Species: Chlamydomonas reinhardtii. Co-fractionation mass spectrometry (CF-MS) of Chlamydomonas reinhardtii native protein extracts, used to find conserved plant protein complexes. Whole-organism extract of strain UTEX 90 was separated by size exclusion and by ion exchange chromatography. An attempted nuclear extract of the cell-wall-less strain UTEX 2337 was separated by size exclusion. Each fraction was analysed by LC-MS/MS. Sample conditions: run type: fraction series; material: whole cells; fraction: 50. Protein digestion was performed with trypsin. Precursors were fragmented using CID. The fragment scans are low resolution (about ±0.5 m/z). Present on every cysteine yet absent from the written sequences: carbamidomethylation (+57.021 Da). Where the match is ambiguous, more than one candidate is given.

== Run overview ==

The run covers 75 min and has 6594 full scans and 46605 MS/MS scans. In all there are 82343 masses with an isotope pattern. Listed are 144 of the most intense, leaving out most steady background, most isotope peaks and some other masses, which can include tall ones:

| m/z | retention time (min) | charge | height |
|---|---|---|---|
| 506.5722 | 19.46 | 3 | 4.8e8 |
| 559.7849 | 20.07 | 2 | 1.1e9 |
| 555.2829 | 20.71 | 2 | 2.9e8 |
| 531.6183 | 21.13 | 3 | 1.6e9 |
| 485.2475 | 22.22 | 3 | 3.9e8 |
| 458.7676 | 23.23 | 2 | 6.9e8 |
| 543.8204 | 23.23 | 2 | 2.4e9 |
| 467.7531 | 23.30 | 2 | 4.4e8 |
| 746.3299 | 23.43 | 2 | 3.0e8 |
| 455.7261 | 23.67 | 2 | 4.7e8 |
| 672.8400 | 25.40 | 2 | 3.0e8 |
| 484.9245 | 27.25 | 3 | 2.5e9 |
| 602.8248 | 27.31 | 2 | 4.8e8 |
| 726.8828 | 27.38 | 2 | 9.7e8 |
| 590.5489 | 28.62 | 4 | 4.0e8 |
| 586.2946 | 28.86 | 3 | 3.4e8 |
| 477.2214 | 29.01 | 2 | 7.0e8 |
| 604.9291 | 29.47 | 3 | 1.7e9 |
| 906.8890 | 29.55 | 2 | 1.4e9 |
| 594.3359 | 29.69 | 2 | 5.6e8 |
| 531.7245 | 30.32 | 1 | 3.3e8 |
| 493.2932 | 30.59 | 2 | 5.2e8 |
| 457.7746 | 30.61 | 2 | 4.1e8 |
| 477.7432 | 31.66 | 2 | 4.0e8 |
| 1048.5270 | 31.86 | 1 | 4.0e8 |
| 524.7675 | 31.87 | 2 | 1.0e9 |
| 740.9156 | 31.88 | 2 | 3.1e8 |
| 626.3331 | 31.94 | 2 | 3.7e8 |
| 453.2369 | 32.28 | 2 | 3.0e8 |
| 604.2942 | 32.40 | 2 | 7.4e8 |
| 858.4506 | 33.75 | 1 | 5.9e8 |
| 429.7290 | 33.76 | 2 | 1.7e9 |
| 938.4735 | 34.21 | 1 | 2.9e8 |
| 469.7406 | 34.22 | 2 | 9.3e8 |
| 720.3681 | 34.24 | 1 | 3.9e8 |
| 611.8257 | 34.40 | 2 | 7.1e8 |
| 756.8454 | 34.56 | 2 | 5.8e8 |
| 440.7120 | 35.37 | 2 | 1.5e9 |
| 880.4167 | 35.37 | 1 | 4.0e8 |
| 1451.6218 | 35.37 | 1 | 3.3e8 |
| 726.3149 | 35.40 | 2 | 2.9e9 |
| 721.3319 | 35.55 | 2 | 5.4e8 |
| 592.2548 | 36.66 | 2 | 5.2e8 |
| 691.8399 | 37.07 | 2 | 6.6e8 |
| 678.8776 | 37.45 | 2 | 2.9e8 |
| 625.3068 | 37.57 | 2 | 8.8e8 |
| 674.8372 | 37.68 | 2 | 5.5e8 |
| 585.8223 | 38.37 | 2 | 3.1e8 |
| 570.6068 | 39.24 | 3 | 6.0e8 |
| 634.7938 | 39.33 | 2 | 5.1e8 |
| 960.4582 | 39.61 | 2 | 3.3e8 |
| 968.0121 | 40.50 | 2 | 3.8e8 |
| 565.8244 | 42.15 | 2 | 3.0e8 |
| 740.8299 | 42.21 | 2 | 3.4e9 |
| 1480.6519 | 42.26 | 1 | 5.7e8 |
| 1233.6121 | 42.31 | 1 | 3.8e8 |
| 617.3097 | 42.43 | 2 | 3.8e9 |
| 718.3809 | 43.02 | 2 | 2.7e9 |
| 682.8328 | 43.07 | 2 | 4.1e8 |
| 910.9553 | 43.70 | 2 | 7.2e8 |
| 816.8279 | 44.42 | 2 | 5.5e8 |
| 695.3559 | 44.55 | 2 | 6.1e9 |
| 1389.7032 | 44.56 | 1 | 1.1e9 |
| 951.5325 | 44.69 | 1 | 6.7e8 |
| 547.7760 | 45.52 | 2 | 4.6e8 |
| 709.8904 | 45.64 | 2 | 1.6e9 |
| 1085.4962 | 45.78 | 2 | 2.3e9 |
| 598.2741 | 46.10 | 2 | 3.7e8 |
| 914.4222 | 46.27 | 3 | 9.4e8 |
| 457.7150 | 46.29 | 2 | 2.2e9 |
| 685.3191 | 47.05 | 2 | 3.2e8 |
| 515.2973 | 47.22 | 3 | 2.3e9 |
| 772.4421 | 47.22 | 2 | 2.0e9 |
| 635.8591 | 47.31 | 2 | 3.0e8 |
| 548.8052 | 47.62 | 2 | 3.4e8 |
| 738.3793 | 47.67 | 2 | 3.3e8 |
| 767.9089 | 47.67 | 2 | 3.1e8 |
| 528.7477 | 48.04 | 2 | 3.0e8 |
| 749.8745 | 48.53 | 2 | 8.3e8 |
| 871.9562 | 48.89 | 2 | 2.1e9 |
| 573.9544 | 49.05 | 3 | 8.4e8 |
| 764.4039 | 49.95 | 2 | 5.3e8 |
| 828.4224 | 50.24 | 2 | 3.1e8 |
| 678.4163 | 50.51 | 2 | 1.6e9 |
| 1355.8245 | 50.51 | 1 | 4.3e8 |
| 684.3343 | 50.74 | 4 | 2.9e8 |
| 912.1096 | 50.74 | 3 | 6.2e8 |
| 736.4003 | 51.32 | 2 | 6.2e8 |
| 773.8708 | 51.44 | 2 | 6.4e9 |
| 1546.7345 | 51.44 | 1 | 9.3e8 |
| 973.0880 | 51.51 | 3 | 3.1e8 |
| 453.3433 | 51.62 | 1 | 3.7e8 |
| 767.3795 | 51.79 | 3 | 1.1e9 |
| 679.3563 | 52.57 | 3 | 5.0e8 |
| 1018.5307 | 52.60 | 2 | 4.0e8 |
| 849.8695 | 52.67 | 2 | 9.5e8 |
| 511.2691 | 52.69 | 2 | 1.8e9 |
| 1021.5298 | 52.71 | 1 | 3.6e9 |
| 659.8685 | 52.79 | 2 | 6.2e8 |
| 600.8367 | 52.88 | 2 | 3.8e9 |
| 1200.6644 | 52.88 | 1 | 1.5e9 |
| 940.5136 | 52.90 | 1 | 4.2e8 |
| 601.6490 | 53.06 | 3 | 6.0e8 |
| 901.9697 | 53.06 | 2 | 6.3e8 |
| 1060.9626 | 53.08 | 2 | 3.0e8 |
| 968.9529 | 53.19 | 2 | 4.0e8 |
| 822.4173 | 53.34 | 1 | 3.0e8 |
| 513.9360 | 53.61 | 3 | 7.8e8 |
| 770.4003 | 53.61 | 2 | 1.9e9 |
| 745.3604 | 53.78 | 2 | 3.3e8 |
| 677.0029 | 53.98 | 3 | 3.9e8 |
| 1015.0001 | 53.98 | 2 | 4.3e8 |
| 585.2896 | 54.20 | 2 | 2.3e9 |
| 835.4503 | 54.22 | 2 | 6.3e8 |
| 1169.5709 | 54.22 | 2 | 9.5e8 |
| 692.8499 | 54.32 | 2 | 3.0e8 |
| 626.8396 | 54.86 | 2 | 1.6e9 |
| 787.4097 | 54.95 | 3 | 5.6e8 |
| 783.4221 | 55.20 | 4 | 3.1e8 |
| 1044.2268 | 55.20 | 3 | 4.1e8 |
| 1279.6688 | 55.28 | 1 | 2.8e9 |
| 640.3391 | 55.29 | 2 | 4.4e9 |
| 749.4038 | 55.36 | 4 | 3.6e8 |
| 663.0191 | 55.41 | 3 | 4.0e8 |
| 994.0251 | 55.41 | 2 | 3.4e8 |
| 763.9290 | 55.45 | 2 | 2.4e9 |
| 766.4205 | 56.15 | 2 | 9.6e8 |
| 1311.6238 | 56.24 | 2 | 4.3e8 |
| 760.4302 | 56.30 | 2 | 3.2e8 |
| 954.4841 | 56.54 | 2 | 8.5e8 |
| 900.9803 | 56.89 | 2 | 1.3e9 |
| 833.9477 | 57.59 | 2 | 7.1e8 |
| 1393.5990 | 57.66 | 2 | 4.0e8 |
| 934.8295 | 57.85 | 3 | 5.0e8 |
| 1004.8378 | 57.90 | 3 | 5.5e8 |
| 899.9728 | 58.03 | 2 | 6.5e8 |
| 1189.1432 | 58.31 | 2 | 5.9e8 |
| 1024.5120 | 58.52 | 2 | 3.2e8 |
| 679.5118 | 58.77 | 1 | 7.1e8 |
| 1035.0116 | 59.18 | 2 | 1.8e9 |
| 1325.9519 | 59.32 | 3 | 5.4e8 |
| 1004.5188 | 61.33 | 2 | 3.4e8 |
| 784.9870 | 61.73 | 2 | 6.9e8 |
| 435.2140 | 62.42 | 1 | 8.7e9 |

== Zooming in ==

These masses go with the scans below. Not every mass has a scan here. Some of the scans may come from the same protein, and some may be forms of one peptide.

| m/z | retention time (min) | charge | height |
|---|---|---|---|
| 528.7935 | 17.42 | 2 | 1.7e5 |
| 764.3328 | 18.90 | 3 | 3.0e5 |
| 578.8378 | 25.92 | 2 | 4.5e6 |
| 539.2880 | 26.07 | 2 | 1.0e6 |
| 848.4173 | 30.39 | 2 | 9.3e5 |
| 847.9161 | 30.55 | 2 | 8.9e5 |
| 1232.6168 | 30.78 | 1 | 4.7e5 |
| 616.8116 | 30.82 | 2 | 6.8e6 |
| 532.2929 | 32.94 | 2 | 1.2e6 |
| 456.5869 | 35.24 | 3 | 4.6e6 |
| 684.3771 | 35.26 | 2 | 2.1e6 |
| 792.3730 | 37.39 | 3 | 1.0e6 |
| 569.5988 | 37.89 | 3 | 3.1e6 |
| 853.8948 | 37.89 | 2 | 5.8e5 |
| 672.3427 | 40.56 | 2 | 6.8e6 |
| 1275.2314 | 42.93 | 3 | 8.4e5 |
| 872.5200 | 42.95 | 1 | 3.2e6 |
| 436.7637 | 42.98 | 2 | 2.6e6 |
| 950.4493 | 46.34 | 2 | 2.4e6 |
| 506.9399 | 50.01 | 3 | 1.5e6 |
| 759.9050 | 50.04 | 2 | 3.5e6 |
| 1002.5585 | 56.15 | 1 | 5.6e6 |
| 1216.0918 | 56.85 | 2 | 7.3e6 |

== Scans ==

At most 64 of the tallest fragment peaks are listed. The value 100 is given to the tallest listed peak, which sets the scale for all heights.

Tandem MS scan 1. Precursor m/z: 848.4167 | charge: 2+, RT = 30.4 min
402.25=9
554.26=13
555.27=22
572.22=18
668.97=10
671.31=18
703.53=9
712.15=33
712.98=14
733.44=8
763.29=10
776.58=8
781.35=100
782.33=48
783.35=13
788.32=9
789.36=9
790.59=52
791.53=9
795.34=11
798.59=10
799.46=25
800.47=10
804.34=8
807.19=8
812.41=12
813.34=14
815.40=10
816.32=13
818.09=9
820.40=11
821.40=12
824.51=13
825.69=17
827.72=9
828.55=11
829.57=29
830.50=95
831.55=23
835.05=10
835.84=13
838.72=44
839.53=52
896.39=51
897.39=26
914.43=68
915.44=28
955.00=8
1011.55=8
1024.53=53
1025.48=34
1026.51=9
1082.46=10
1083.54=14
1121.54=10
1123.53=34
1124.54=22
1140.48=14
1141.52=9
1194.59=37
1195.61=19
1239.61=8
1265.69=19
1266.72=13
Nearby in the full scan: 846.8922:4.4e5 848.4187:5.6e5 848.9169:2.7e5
Identified fragments: 781.35 [y7], 896.39 [y8 +D], 1024.53 [y9 +K], 1123.53 [y10 +V], 1194.59 [y11 +A], 1265.69 [y12 +A], 668.97 [y13++ +A], 712.15 [y14++ +S], 790.59 [y16++ +GV], 572.22 [b7], 671.31 [b8 +V], 799.46 [b9 +K], 914.43 [b10 +D], 1011.55 [b11 +P], 1140.48 [b12 +E], 554.26 [b7-H2O], 402.25 [a5], 555.27 [y5 or b7-NH3], 838.72 [precursor-H2O++], 782.33 [y7 M+1], 800.47 [b9 M+1], 915.44 [b10 M+1], 1025.48 [y9 M+1], 1124.54 [y10 M+1], 1141.52 [b12 M+1], 1195.61 [y11 M+1], 1266.72 [y12 M+1]
ID: N(deam)GVSAAAVKDPESYSAK at M+1 - probable
Protein: tRNA (guanine(26)-N(2))-dimethyltransferase (CHLRE_10g422000v5, A0A2K3D992)

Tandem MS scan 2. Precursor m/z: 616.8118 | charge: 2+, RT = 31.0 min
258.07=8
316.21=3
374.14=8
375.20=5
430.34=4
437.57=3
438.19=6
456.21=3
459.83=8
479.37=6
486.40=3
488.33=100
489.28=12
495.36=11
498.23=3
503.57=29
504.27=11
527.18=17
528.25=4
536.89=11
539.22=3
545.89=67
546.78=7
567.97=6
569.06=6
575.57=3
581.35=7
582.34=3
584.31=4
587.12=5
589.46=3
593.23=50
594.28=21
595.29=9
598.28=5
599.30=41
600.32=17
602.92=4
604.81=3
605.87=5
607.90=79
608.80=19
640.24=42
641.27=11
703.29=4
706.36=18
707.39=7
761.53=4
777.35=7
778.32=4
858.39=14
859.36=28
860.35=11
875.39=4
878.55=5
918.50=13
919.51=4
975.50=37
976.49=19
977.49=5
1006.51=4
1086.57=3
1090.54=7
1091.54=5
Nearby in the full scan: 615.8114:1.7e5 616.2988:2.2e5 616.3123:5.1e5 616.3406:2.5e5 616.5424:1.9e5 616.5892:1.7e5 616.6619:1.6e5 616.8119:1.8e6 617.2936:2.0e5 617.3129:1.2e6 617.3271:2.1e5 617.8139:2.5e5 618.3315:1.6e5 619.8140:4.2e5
Identified fragments: 593.23 [y5], 706.36 [y6 +I], 777.35 [y7 +A], 878.55 [y8 +T], 975.50 [y9 +P], 488.33 [y9++], 1090.54 [y10 +D], 545.89 [y10++], 581.35 [y11++ +A], 258.07 [b3 +AAD], 456.21 [b5 +PT], 527.18 [b6 +A], 640.24 [b7 +I], 1086.57 [b11], 536.89 [y10-H2O++], 438.19 [b5-H2O], 607.90 [precursor-H2O++], 528.25 [b6 M+1], 594.28 [y5 M+1], 641.27 [b7 M+1], 707.39 [y6 M+1], 778.32 [y7 M+1], 976.49 [y9 M+1], 1091.54 [y10 M+1]
ID: AADPTAIPEGYK - secure
Protein: tRNA (guanine(26)-N(2))-dimethyltransferase (CHLRE_10g422000v5, A0A2K3D992)

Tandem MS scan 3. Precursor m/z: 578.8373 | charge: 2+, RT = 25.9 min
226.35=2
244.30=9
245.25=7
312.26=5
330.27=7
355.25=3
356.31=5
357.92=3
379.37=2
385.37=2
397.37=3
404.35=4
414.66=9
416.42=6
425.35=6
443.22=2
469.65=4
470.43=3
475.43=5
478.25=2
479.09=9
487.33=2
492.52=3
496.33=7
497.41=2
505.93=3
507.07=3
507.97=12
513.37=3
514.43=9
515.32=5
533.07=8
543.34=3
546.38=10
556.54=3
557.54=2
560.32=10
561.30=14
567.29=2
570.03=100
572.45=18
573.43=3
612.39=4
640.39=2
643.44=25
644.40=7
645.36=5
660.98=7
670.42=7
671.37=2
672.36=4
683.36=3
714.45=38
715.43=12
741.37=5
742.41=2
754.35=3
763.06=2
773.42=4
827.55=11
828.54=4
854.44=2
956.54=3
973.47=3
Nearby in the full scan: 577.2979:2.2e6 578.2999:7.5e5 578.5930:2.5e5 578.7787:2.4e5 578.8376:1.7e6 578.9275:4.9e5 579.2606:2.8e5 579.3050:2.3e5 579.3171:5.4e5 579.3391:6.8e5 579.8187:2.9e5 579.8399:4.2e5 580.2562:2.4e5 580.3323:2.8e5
Identified fragments: 416.42 [y3 +LKR], 572.45 [y5 +GV], 643.44 [y6 +A], 714.45 [y7 +A], 827.55 [y8 +I], 414.66 [y8++], 956.54 [y9 +E], 479.09 [y9++], 330.27 [b3 +EAE], 443.22 [b4 +I], 741.37 [b8], 854.44 [b9 +L], 496.33 [b5-H2O], 567.29 [b6-H2O], 514.43 [y10++ or b5], 570.03 [precursor-H2O++], 573.43 [y5 M+1], 644.40 [y6 M+1], 715.43 [y7 M+1], 742.41 [b8 M+1], 828.54 [y8 M+1]
ID: EAEIAAGVLKR - secure
Protein: tRNA (guanine(26)-N(2))-dimethyltransferase (CHLRE_10g422000v5, A0A2K3D992)

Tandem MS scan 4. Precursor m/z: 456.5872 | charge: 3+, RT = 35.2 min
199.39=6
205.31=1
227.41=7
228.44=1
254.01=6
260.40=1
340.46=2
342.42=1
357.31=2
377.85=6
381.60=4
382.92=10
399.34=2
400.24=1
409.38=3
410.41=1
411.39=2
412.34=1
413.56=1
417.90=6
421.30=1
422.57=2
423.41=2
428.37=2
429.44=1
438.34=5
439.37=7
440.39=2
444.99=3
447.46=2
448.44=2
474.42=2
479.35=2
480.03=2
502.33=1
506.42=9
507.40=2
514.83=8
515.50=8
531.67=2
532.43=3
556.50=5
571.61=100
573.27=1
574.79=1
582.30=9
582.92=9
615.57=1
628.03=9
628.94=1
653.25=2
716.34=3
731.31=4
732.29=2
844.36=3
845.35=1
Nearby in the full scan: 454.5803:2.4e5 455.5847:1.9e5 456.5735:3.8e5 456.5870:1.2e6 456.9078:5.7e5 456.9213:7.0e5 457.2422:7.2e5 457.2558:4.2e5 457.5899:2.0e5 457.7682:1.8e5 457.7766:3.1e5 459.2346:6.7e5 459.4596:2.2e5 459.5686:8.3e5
Identified fragments: 399.34 [y7++], 479.35 [y8++ +C], 514.83 [y9++ +A], 571.61 [y10++ +L], 628.03 [y11++ +L]
ID: ILLACIETHAAR - probable
Protein: tRNA (guanine(26)-N(2))-dimethyltransferase (CHLRE_10g422000v5, A0A2K3D992)

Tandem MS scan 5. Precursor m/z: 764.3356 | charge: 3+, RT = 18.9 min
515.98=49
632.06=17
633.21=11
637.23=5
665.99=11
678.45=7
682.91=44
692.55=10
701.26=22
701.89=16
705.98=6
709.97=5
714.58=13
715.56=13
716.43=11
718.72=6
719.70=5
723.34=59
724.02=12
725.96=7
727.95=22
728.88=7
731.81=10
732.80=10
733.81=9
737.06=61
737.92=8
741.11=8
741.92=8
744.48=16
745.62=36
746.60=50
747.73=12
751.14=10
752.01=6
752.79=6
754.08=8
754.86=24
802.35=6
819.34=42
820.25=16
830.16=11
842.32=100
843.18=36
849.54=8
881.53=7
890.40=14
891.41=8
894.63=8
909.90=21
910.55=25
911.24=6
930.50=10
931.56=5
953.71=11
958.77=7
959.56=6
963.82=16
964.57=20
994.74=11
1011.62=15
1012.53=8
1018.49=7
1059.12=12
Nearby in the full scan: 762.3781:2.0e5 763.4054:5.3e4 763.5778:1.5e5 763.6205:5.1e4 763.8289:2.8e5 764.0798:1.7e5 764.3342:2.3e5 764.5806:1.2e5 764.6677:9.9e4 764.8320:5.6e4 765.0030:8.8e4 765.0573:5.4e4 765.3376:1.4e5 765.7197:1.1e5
Identified fragments: 819.34 [y7], 890.40 [y8 +A], 1018.49 [y10 +GA], 881.53 [y18++], 637.23 [b13++], 665.99 [b14++ +G], 701.26 [b15++ +A], 737.06 [b16++ +A], 830.16 [b18++ +GE], 894.63 [b19++ +E], 994.74 [b21++ +EA], 1059.12 [b22++ +E], 820.25 [y7 M+1], 891.41 [y8 M+1]
ID: AEEEAGTAGKEEAGAAGEEEAER - secure
Protein: tRNA (guanine(26)-N(2))-dimethyltransferase (CHLRE_10g422000v5, A0A2K3D992)

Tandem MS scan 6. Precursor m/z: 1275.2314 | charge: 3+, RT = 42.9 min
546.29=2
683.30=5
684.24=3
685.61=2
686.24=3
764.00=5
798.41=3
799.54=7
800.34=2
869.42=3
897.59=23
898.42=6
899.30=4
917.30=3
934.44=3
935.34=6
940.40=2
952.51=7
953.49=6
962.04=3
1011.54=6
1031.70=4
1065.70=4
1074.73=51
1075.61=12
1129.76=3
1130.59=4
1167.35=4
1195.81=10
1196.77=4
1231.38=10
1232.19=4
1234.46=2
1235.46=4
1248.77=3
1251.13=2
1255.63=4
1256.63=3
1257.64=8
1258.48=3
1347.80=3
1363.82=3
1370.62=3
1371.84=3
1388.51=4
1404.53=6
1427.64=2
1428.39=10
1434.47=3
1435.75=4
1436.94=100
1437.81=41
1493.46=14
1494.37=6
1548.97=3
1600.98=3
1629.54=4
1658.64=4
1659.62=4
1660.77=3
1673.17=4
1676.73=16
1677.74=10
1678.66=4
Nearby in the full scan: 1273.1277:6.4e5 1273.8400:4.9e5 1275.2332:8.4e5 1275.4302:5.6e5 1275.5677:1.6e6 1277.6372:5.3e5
Identified fragments: 546.29 [y4], 798.41 [y6 +DH], 869.42 [y7 +A], 940.40 [y8 +A], 1011.54 [y9 +A], 1255.63 [y11 +ED], 1370.62 [y12 +D], 897.59 [y17++], 962.04 [y18++ +E], 1074.73 [y20++ +PQ], 1167.35 [y22++ +GQ], 1195.81 [y23++ +G], 1231.38 [y24++ +A], 1436.94 [y28++], 1493.46 [y29++ +L], 1600.98 [y31++ +SQ], 1629.54 [y32++ +G], 952.51 [b9], 1234.46 [b12 +PGQ], 1676.73 [b17], 934.44 [b9-H2O], 1256.63 [y11 M+1], 1677.74 [b17 M+1]
ID: YNDSSGSQLPGQEAGGQPQEPVAGVDEDAAADHGWQR - secure
Protein: Uncharacterized protein (CHLRE_17g734350v5, A0A2K3CR91)

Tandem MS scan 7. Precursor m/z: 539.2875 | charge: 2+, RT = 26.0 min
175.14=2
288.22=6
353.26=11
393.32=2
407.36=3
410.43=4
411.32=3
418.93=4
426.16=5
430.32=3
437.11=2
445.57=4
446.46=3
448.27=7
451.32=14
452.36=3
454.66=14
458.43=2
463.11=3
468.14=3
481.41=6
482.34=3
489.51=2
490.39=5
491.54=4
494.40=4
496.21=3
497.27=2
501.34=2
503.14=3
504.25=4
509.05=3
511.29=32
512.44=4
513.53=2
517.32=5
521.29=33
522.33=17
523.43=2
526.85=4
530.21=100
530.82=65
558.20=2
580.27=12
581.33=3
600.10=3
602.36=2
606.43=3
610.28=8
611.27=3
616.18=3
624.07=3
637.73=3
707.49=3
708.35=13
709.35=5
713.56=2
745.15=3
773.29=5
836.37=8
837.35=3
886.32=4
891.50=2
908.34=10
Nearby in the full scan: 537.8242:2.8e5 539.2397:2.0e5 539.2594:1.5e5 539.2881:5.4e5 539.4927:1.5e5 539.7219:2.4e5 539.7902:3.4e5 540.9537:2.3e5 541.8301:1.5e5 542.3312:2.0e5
Identified fragments: 175.14 [y1 +R], 288.22 [y2 +L], 451.32 [y3 +Y], 580.27 [y4 +E], 708.35 [y5 +Q], 836.37 [y6 +Q], 353.26 [b3-NH3], 610.28 [b5-NH3], 773.29 [b6-NH3], 530.21 [precursor-H2O++], 452.36 [y3 M+1], 581.33 [y4 M+1], 611.27 [b5-NH3 M+1], 709.35 [y5 M+1], 837.35 [y6 M+1]
ID: QLQQEYLR - probable
Protein: Uncharacterized protein (CHLRE_10g441850v5, A0A2K3DAK0)

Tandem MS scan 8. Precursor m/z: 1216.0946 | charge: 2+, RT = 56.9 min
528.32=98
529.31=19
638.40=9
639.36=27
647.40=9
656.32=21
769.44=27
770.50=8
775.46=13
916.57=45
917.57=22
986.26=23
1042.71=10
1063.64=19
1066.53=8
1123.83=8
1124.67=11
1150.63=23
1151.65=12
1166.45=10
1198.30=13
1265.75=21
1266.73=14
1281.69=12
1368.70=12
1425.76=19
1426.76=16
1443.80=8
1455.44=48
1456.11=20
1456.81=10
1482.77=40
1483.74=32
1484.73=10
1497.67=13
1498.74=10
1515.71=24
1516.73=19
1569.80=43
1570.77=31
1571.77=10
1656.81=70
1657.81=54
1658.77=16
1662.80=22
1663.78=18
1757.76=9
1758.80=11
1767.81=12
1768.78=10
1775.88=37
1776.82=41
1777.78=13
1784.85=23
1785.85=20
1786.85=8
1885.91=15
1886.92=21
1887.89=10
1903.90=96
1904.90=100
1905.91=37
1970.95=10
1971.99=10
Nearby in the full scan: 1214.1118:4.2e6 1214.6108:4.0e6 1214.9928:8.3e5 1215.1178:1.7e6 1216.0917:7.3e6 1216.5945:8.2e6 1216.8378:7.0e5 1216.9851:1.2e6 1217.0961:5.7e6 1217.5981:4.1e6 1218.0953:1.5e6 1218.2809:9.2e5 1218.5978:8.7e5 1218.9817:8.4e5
Identified fragments: 528.32 [y5], 656.32 [y6 +Q], 769.44 [y7 +L], 916.57 [y8 +F], 1063.64 [y9 +F], 1150.63 [y10 +S], 1265.75 [y11 +D], 1425.76 [y12 +C], 1482.77 [y13 +G], 1569.80 [y14 +S], 1656.81 [y15 +S], 1784.85 [y16 +Q], 1970.95 [y17 +W], 986.26 [y17++], 1042.71 [y18++ +L], 647.40 [b5], 775.46 [b6 +Q], 1166.45 [b10], 1281.69 [b11 +D], 1368.70 [b12 +S], 1515.71 [b13 +F], 1662.80 [b14 +F], 1775.88 [b15 +L], 1903.90 [b16 +Q], 638.40 [y6-H2O], 639.36 [y6-NH3], 1767.81 [y16-NH3], 1497.67 [b13-H2O], 1757.76 [b15-H2O], 1758.80 [b15-NH3], 1885.91 [b16-H2O], 1886.92 [b16-NH3], 529.31 [y5 M+1], 770.50 [y7 M+1], 917.57 [y8 M+1], 1151.65 [y10 M+1], 1266.73 [y11 M+1], 1426.76 [y12 M+1], 1483.74 [y13 M+1], 1498.74 [b13-H2O M+1], 1516.73 [b13 M+1], 1570.77 [y14 M+1], 1657.81 [y15 M+1], 1663.78 [b14 M+1], 1768.78 [y16-NH3 M+1], 1776.82 [b15 M+1], 1785.85 [y16 M+1], 1887.89 [b16-NH3 M+1], 1904.90 [b16 M+1], 1971.99 [y17 M+1]
ID: LAYLWQSSGCDSFFLQPVGQK - secure
Protein: tRNA (guanine(26)-N(2))-dimethyltransferase (CHLRE_10g422000v5, A0A2K3D992)

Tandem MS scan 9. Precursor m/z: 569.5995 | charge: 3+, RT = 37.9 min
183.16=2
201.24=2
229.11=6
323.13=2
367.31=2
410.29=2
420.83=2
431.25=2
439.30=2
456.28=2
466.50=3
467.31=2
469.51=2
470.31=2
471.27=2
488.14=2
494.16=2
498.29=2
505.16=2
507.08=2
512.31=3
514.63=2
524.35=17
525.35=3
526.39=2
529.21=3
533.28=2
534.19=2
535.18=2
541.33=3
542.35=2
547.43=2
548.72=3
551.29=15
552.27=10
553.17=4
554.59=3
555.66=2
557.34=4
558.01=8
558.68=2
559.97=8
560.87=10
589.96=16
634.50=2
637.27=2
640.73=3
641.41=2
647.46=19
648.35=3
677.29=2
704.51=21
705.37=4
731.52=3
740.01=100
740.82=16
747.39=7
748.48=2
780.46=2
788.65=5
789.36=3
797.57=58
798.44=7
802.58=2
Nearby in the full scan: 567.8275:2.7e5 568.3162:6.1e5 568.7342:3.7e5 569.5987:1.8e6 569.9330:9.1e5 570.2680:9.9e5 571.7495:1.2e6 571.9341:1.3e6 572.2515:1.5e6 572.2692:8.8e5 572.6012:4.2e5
Identified fragments: 505.16 [y4], 431.25 [y8++], 524.35 [y10++ +DA], 589.96 [y11++ +M], 647.46 [y12++ +D], 704.51 [y13++ +N], 740.01 [y14++ +A], 797.57 [y15++ +D], 229.11 [b2 +ID], 529.21 [b5 +AND]
ID: IDANDMDAGAVEAMKR - secure
Protein: tRNA (guanine(26)-N(2))-dimethyltransferase (CHLRE_10g422000v5, A0A2K3D992)

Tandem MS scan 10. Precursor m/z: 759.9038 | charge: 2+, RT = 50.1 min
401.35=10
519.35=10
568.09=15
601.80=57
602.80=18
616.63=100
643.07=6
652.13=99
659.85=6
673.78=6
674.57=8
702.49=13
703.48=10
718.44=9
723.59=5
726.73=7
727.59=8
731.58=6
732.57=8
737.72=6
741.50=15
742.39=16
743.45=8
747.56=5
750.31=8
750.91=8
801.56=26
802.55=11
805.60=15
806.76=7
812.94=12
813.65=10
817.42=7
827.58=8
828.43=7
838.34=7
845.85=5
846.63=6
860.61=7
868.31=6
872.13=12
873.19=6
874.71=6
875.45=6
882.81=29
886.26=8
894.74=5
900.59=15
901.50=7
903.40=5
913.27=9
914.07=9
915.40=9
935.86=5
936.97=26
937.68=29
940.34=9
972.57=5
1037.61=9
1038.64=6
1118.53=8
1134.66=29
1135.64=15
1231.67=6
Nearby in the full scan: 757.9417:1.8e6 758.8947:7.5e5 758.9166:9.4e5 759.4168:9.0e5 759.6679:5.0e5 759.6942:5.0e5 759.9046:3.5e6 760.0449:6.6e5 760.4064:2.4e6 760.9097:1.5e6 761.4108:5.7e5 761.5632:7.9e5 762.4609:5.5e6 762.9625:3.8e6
Identified fragments: 401.35 [y3 +ILR], 702.49 [y5 +WD], 801.56 [y6 +V], 900.59 [y7 +V], 1037.61 [y8 +H], 519.35 [y8++], 1134.66 [y9 +P], 568.09 [y9++], 652.13 [y11++ +AP], 718.44 [b7], 817.42 [b8 +V], 1118.53 [b10 +WD], 616.63 [y10++ or b11++], 750.91 [precursor-H2O++], 802.55 [y6 M+1], 901.50 [y7 M+1], 1038.64 [y8 M+1], 1135.64 [y9 M+1]
ID: TDAPPHVVWDILR - secure
Protein: tRNA (guanine(26)-N(2))-dimethyltransferase (CHLRE_10g422000v5, A0A2K3D992)

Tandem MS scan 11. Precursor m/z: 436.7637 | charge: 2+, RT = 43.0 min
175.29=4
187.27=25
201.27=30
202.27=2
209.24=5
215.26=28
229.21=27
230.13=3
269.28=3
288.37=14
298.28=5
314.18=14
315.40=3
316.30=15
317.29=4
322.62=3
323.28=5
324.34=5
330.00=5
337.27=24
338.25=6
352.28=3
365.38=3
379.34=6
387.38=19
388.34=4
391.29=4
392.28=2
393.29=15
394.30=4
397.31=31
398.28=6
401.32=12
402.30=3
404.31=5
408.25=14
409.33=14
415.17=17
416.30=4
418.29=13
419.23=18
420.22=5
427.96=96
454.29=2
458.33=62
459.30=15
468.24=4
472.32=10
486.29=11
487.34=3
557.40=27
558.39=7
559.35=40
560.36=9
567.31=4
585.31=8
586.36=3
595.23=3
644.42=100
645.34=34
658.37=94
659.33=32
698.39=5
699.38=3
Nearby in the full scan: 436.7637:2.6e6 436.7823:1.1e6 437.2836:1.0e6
Identified fragments: 175.29 [y1 +R], 288.37 [y2 +L], 387.38 [y3 +V], 458.33 [y4 +A], 557.40 [y5 +V], 644.42 [y6 +S], 229.21 [b2 +DL], 316.30 [b3 +S], 415.17 [b4 +V], 486.29 [b5 +A], 585.31 [b6 +V], 698.39 [b7 +L], 298.28 [b3-H2O], 397.31 [b4-H2O], 468.24 [b5-H2O], 567.31 [b6-H2O], 201.27 [a2], 427.96 [precursor-H2O++], 388.34 [y3 M+1], 398.28 [b4-H2O M+1], 416.30 [b4 M+1], 459.30 [y4 M+1], 487.34 [b5 M+1], 558.39 [y5 M+1], 586.36 [b6 M+1], 645.34 [y6 M+1]
ID: DLSVAVLR - secure
Protein: tRNA (guanine(26)-N(2))-dimethyltransferase (CHLRE_10g422000v5, A0A2K3D992)

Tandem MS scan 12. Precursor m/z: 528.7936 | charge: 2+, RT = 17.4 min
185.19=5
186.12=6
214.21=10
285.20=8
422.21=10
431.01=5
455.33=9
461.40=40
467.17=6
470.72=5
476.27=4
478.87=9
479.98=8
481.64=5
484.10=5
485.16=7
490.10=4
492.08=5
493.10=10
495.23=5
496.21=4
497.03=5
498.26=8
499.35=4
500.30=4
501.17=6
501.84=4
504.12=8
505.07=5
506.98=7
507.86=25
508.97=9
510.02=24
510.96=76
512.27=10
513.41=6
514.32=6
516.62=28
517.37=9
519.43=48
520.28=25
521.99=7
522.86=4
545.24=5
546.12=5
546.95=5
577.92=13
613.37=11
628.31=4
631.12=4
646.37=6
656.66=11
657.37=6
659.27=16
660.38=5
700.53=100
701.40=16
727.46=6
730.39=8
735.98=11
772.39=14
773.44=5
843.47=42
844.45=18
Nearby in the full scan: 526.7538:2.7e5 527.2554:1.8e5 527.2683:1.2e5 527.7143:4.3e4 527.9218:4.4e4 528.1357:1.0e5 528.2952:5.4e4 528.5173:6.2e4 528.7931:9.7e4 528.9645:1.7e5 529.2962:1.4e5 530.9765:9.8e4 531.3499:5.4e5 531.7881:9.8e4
Identified fragments: 545.24 [y7], 659.27 [y8 +N], 772.39 [y9 +L], 843.47 [y10 +A], 422.21 [y10++], 214.21 [b2 +NV], 285.20 [b3 +A], 512.27 [b5 +LN], 495.23 [b5-NH3], 186.12 [a2], 519.43 [precursor-H2O++], 660.38 [y8 M+1], 773.44 [y9 M+1], 844.45 [y10 M+1]
ID: NVALNGGAAAAK - probable
Protein: tRNA (guanine(26)-N(2))-dimethyltransferase (CHLRE_10g422000v5, A0A2K3D992)

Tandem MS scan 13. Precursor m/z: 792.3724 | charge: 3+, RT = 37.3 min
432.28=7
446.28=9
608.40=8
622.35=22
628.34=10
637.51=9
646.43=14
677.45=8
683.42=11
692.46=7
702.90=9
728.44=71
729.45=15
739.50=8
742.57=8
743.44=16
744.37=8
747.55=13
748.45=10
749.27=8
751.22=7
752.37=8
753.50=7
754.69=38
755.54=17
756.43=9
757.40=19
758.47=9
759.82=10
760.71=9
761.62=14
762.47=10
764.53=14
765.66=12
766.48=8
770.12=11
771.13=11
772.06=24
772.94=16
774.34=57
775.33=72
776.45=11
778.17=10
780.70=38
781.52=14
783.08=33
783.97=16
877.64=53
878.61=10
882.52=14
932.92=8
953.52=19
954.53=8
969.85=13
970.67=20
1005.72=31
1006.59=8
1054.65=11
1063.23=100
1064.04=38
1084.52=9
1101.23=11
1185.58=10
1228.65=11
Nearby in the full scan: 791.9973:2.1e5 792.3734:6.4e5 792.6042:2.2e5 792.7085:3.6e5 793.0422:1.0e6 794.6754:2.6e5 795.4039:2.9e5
Identified fragments: 683.42 [y5], 882.52 [y7 +QA], 953.52 [y8 +A], 1084.52 [y9 +M], 1185.58 [y10 +T], 764.53 [y14++], 877.64 [y16++ +PE], 1005.72 [y19++ +AGQ], 1063.23 [y20++ +D], 622.35 [b6], 646.43 [b13++], 747.55 [b15++ +MA], 1101.23 [b21++], 637.51 [b13-H2O++], 754.69 [y6 or y21+++], 954.53 [y8 M+1]
ID: LHDAGQPEEAAATMAQAEELHR - secure
Protein: Uncharacterized protein (CHLRE_10g441850v5, A0A2K3DAK0)

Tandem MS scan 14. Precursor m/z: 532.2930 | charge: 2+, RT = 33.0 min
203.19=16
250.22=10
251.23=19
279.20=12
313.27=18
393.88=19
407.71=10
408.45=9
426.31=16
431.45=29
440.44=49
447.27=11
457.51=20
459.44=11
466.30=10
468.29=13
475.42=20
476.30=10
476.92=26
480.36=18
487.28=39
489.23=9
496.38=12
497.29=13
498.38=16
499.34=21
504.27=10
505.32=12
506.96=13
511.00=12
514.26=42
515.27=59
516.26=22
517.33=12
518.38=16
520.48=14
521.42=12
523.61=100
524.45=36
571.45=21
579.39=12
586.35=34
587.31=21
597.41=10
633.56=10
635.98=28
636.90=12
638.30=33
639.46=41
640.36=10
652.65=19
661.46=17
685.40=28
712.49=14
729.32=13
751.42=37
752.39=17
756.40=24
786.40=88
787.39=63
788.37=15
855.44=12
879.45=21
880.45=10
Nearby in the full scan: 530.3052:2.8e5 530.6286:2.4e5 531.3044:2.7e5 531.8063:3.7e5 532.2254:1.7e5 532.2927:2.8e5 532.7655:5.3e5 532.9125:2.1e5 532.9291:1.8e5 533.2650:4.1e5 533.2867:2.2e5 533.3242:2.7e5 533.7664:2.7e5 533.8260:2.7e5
Identified fragments: 475.42 [y5], 638.30 [y6 +Y], 751.42 [y7 +L], 879.45 [y8 +Q], 440.44 [y8++], 313.27 [b3 +ALQ], 426.31 [b4 +L], 523.61 [precursor-H2O++], 752.39 [y7 M+1], 880.45 [y8 M+1]
ID: ALQLYDAAAK - secure
Protein: Uncharacterized protein (CHLRE_10g441850v5, A0A2K3DAK0)

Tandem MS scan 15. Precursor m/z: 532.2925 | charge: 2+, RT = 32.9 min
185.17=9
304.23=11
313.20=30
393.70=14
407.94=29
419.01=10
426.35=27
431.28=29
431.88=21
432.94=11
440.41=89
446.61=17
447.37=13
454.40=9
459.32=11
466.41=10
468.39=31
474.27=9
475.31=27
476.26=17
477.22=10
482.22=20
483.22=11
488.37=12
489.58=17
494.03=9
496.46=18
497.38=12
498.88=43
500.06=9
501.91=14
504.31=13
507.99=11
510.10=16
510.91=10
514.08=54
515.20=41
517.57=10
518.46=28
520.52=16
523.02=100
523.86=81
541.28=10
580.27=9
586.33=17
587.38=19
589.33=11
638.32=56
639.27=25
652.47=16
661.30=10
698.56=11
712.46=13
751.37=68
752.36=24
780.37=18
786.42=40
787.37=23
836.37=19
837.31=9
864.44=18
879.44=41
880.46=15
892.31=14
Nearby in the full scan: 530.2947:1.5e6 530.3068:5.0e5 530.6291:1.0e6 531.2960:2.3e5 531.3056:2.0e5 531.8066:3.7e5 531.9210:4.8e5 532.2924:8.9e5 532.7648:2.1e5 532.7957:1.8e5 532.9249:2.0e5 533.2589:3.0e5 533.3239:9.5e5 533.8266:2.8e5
The same precursor as scan 14 and at about the same time. The peaks in common include that scan's b3, b4, y5, y6, y7, y8 and y8++.
Identified fragments: 475.31 [y5], 638.32 [y6 +Y], 751.37 [y7 +L], 879.44 [y8 +Q], 440.41 [y8++], 185.17 [b2 +AL], 313.20 [b3 +Q], 426.35 [b4 +L], 589.33 [b5 +Y], 523.02 [precursor-H2O++], 639.27 [y6 M+1], 752.36 [y7 M+1], 880.46 [y8 M+1]
ID: ALQLYDAAAK - secure
Protein: Uncharacterized protein (CHLRE_10g441850v5, A0A2K3DAK0)

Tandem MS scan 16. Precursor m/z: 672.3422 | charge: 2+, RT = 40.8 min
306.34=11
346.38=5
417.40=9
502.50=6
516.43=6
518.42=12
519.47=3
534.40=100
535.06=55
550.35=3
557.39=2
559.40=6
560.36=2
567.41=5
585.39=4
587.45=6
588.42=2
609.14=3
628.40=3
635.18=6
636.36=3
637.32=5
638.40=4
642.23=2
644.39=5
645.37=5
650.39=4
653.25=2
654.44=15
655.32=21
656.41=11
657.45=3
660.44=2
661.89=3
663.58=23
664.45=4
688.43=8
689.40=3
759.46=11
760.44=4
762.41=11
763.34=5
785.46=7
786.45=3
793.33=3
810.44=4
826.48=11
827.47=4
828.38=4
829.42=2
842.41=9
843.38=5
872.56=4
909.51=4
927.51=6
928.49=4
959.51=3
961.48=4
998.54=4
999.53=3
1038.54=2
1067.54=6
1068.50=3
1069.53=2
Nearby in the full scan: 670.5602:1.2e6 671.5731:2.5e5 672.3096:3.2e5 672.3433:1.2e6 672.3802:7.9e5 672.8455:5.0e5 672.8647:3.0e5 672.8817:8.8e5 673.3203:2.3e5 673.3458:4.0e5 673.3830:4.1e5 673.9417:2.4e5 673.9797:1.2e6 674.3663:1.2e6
Identified fragments: 306.34 [y2 +MR], 518.42 [y4 +PD], 688.43 [y6 +AV], 785.46 [y7 +P], 842.41 [y8 +G], 1067.54 [y11 +PGA], 534.40 [y11++], 559.40 [b6], 826.48 [b9 +PAV], 1038.54 [b11 +PD], 346.38 [a3], 628.40 [a7], 663.58 [precursor-H2O++], 519.47 [y4 M+1], 560.36 [b6 M+1], 689.40 [y6 M+1], 786.45 [y7 M+1], 827.47 [b9 M+1], 843.38 [y8 M+1], 1068.50 [y11 M+1]
ID: YLPGAGPAVPDMR - probable
Protein: tRNA (guanine(26)-N(2))-dimethyltransferase (CHLRE_10g422000v5, A0A2K3D992)

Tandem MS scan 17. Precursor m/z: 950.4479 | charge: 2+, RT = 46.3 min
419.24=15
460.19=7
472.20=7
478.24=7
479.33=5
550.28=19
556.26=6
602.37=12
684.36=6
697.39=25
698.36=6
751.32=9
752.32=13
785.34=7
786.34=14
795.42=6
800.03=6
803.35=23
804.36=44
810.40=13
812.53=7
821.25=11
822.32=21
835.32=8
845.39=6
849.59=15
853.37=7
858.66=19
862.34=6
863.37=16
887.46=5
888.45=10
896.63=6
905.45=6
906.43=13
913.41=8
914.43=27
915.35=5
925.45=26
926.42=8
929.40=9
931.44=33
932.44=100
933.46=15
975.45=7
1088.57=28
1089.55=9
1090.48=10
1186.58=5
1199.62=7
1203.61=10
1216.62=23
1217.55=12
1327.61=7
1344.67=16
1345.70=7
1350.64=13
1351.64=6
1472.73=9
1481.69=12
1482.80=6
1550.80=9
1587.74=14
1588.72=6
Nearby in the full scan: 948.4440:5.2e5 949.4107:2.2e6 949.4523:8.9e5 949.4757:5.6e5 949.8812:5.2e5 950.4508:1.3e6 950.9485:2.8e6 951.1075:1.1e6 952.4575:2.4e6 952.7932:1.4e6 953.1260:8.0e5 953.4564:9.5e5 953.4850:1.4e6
Identified fragments: 419.24 [y4], 550.28 [y5 +M], 697.39 [y6 +F], 810.40 [y7 +L], 925.45 [y8 +D], 1088.57 [y9 +Y], 1216.62 [y10 +Q], 1344.67 [y11 +Q], 1472.73 [y12 +Q], 1587.74 [y13 +D], 858.66 [y14++ +Q], 556.26 [b5], 684.36 [b6 +Q], 812.53 [b7 +Q], 975.45 [b8 +Y], 1090.48 [b9 +D], 1203.61 [b10 +L], 1350.64 [b11 +F], 1481.69 [b12 +M], 1199.62 [y10-NH3], 1327.61 [y11-NH3], 849.59 [y14-H2O++], 795.42 [b7-NH3], 1186.58 [b10-NH3], 1550.80 [b13-H2O], 698.36 [y6 M+1], 926.42 [y8 M+1], 1089.55 [y9 M+1], 1217.55 [y10 M+1], 1345.70 [y11 M+1], 1351.64 [b11 M+1], 1482.80 [b12 M+1], 1588.72 [y13 M+1]
ID: LAQDQQQYDLFMSQGK - secure
Protein: Uncharacterized protein (CHLRE_10g441850v5, A0A2K3DAK0)

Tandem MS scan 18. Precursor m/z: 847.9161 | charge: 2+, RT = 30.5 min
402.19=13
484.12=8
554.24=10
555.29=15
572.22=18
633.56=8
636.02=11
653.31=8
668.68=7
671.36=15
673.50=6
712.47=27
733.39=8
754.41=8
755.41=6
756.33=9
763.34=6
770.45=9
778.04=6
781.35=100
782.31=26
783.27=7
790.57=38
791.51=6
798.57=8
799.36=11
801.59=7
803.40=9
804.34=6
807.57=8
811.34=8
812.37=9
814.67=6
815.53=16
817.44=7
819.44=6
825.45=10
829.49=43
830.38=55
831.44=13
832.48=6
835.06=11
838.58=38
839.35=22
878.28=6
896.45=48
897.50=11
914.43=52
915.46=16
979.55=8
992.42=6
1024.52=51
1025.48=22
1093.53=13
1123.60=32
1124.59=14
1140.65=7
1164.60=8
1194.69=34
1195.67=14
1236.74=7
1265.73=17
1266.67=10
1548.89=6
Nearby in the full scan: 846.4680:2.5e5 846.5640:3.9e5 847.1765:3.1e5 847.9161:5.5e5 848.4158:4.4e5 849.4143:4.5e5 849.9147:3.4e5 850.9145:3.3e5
Identified fragments: 781.35 [y7], 896.45 [y8 +D], 1024.52 [y9 +K], 1123.60 [y10 +V], 1194.69 [y11 +A], 1265.73 [y12 +A], 633.56 [y12++], 712.47 [y14++ +SA], 790.57 [y16++ +GV], 572.22 [b7], 671.36 [b8 +V], 799.36 [b9 +K], 914.43 [b10 +D], 1140.65 [b12 +PE], 1548.89 [b16], 763.34 [y7-H2O], 878.28 [y8-H2O], 484.12 [b6-NH3], 554.24 [b7-H2O], 653.31 [b8-H2O], 402.19 [a5], 555.29 [y5 or b7-NH3], 838.58 [precursor-H2O++], 782.31 [y7 M+1], 915.46 [b10 M+1], 1025.48 [y9 M+1], 1124.59 [y10 M+1], 1195.67 [y11 M+1], 1266.67 [y12 M+1]
ID: N(deam)GVSAAAVKDPESYSAK - secure
Protein: tRNA (guanine(26)-N(2))-dimethyltransferase (CHLRE_10g422000v5, A0A2K3D992)

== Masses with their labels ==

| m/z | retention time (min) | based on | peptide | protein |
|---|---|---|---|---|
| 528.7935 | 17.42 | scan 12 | NVALNGGAAAAK | tRNA (guanine(26)-N(2))-dimethyltransferase (A0A2K3D992) |
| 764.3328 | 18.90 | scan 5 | AEEEAGTAGKEEAGAAGEEEAER | tRNA (guanine(26)-N(2))-dimethyltransferase (A0A2K3D992) |
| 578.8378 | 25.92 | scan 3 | EAEIAAGVLKR | tRNA (guanine(26)-N(2))-dimethyltransferase (A0A2K3D992) |
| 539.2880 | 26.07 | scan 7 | QLQQEYLR | Uncharacterized protein (A0A2K3DAK0) |
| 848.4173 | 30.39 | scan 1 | N(deam)GVSAAAVKDPESYSAK at M+1 | tRNA (guanine(26)-N(2))-dimethyltransferase (A0A2K3D992) |
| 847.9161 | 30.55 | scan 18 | N(deam)GVSAAAVKDPESYSAK | tRNA (guanine(26)-N(2))-dimethyltransferase (A0A2K3D992) |
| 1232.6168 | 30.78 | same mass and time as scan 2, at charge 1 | AADPTAIPEGYK | tRNA (guanine(26)-N(2))-dimethyltransferase (A0A2K3D992) |
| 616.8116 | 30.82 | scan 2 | AADPTAIPEGYK | tRNA (guanine(26)-N(2))-dimethyltransferase (A0A2K3D992) |
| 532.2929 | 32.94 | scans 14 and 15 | ALQLYDAAAK | Uncharacterized protein (A0A2K3DAK0) |
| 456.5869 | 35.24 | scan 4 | ILLACIETHAAR | tRNA (guanine(26)-N(2))-dimethyltransferase (A0A2K3D992) |
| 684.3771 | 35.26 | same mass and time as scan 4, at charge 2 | ILLACIETHAAR | tRNA (guanine(26)-N(2))-dimethyltransferase (A0A2K3D992) |
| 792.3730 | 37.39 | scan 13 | LHDAGQPEEAAATMAQAEELHR | Uncharacterized protein (A0A2K3DAK0) |
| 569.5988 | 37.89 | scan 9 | IDANDMDAGAVEAMKR | tRNA (guanine(26)-N(2))-dimethyltransferase (A0A2K3D992) |
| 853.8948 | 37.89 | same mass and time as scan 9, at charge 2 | IDANDMDAGAVEAMKR | tRNA (guanine(26)-N(2))-dimethyltransferase (A0A2K3D992) |
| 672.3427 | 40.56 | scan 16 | YLPGAGPAVPDMR | tRNA (guanine(26)-N(2))-dimethyltransferase (A0A2K3D992) |
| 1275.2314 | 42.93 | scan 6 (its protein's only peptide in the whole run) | YNDSSGSQLPGQEAGGQPQEPVAGVDEDAAADHGWQR | Uncharacterized protein (A0A2K3CR91) (rests on one peptide) |
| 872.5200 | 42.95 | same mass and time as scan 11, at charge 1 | DLSVAVLR | tRNA (guanine(26)-N(2))-dimethyltransferase (A0A2K3D992) |
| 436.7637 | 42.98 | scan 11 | DLSVAVLR | tRNA (guanine(26)-N(2))-dimethyltransferase (A0A2K3D992) |
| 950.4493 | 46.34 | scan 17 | LAQDQQQYDLFMSQGK | Uncharacterized protein (A0A2K3DAK0) |
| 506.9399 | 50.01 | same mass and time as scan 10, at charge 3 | TDAPPHVVWDILR | tRNA (guanine(26)-N(2))-dimethyltransferase (A0A2K3D992) |
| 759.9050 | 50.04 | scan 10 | TDAPPHVVWDILR | tRNA (guanine(26)-N(2))-dimethyltransferase (A0A2K3D992) |
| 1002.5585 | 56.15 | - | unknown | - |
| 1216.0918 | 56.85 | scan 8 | LAYLWQSSGCDSFFLQPVGQK | tRNA (guanine(26)-N(2))-dimethyltransferase (A0A2K3D992) |

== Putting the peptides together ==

- Scans 1, 2, 3, 4, 5, 8, 9, 10, 11, 12, 16 and 18: 11 peptides of tRNA (guanine(26)-N(2))-dimethyltransferase (CHLRE_10g422000v5, A0A2K3D992). These scans cover residues 24-35, 62-69, 76-86, 124-151, 237-248, 285-305, 314-326, 432-444, 450-466 and 570-592 of its 599 residues.
- Scans 7, 13, 14, 15 and 17: 4 peptides of Uncharacterized protein (CHLRE_10g441850v5, A0A2K3DAK0). These scans cover residues 177-186, 240-247, 442-457 and 670-691 of its 5506 residues.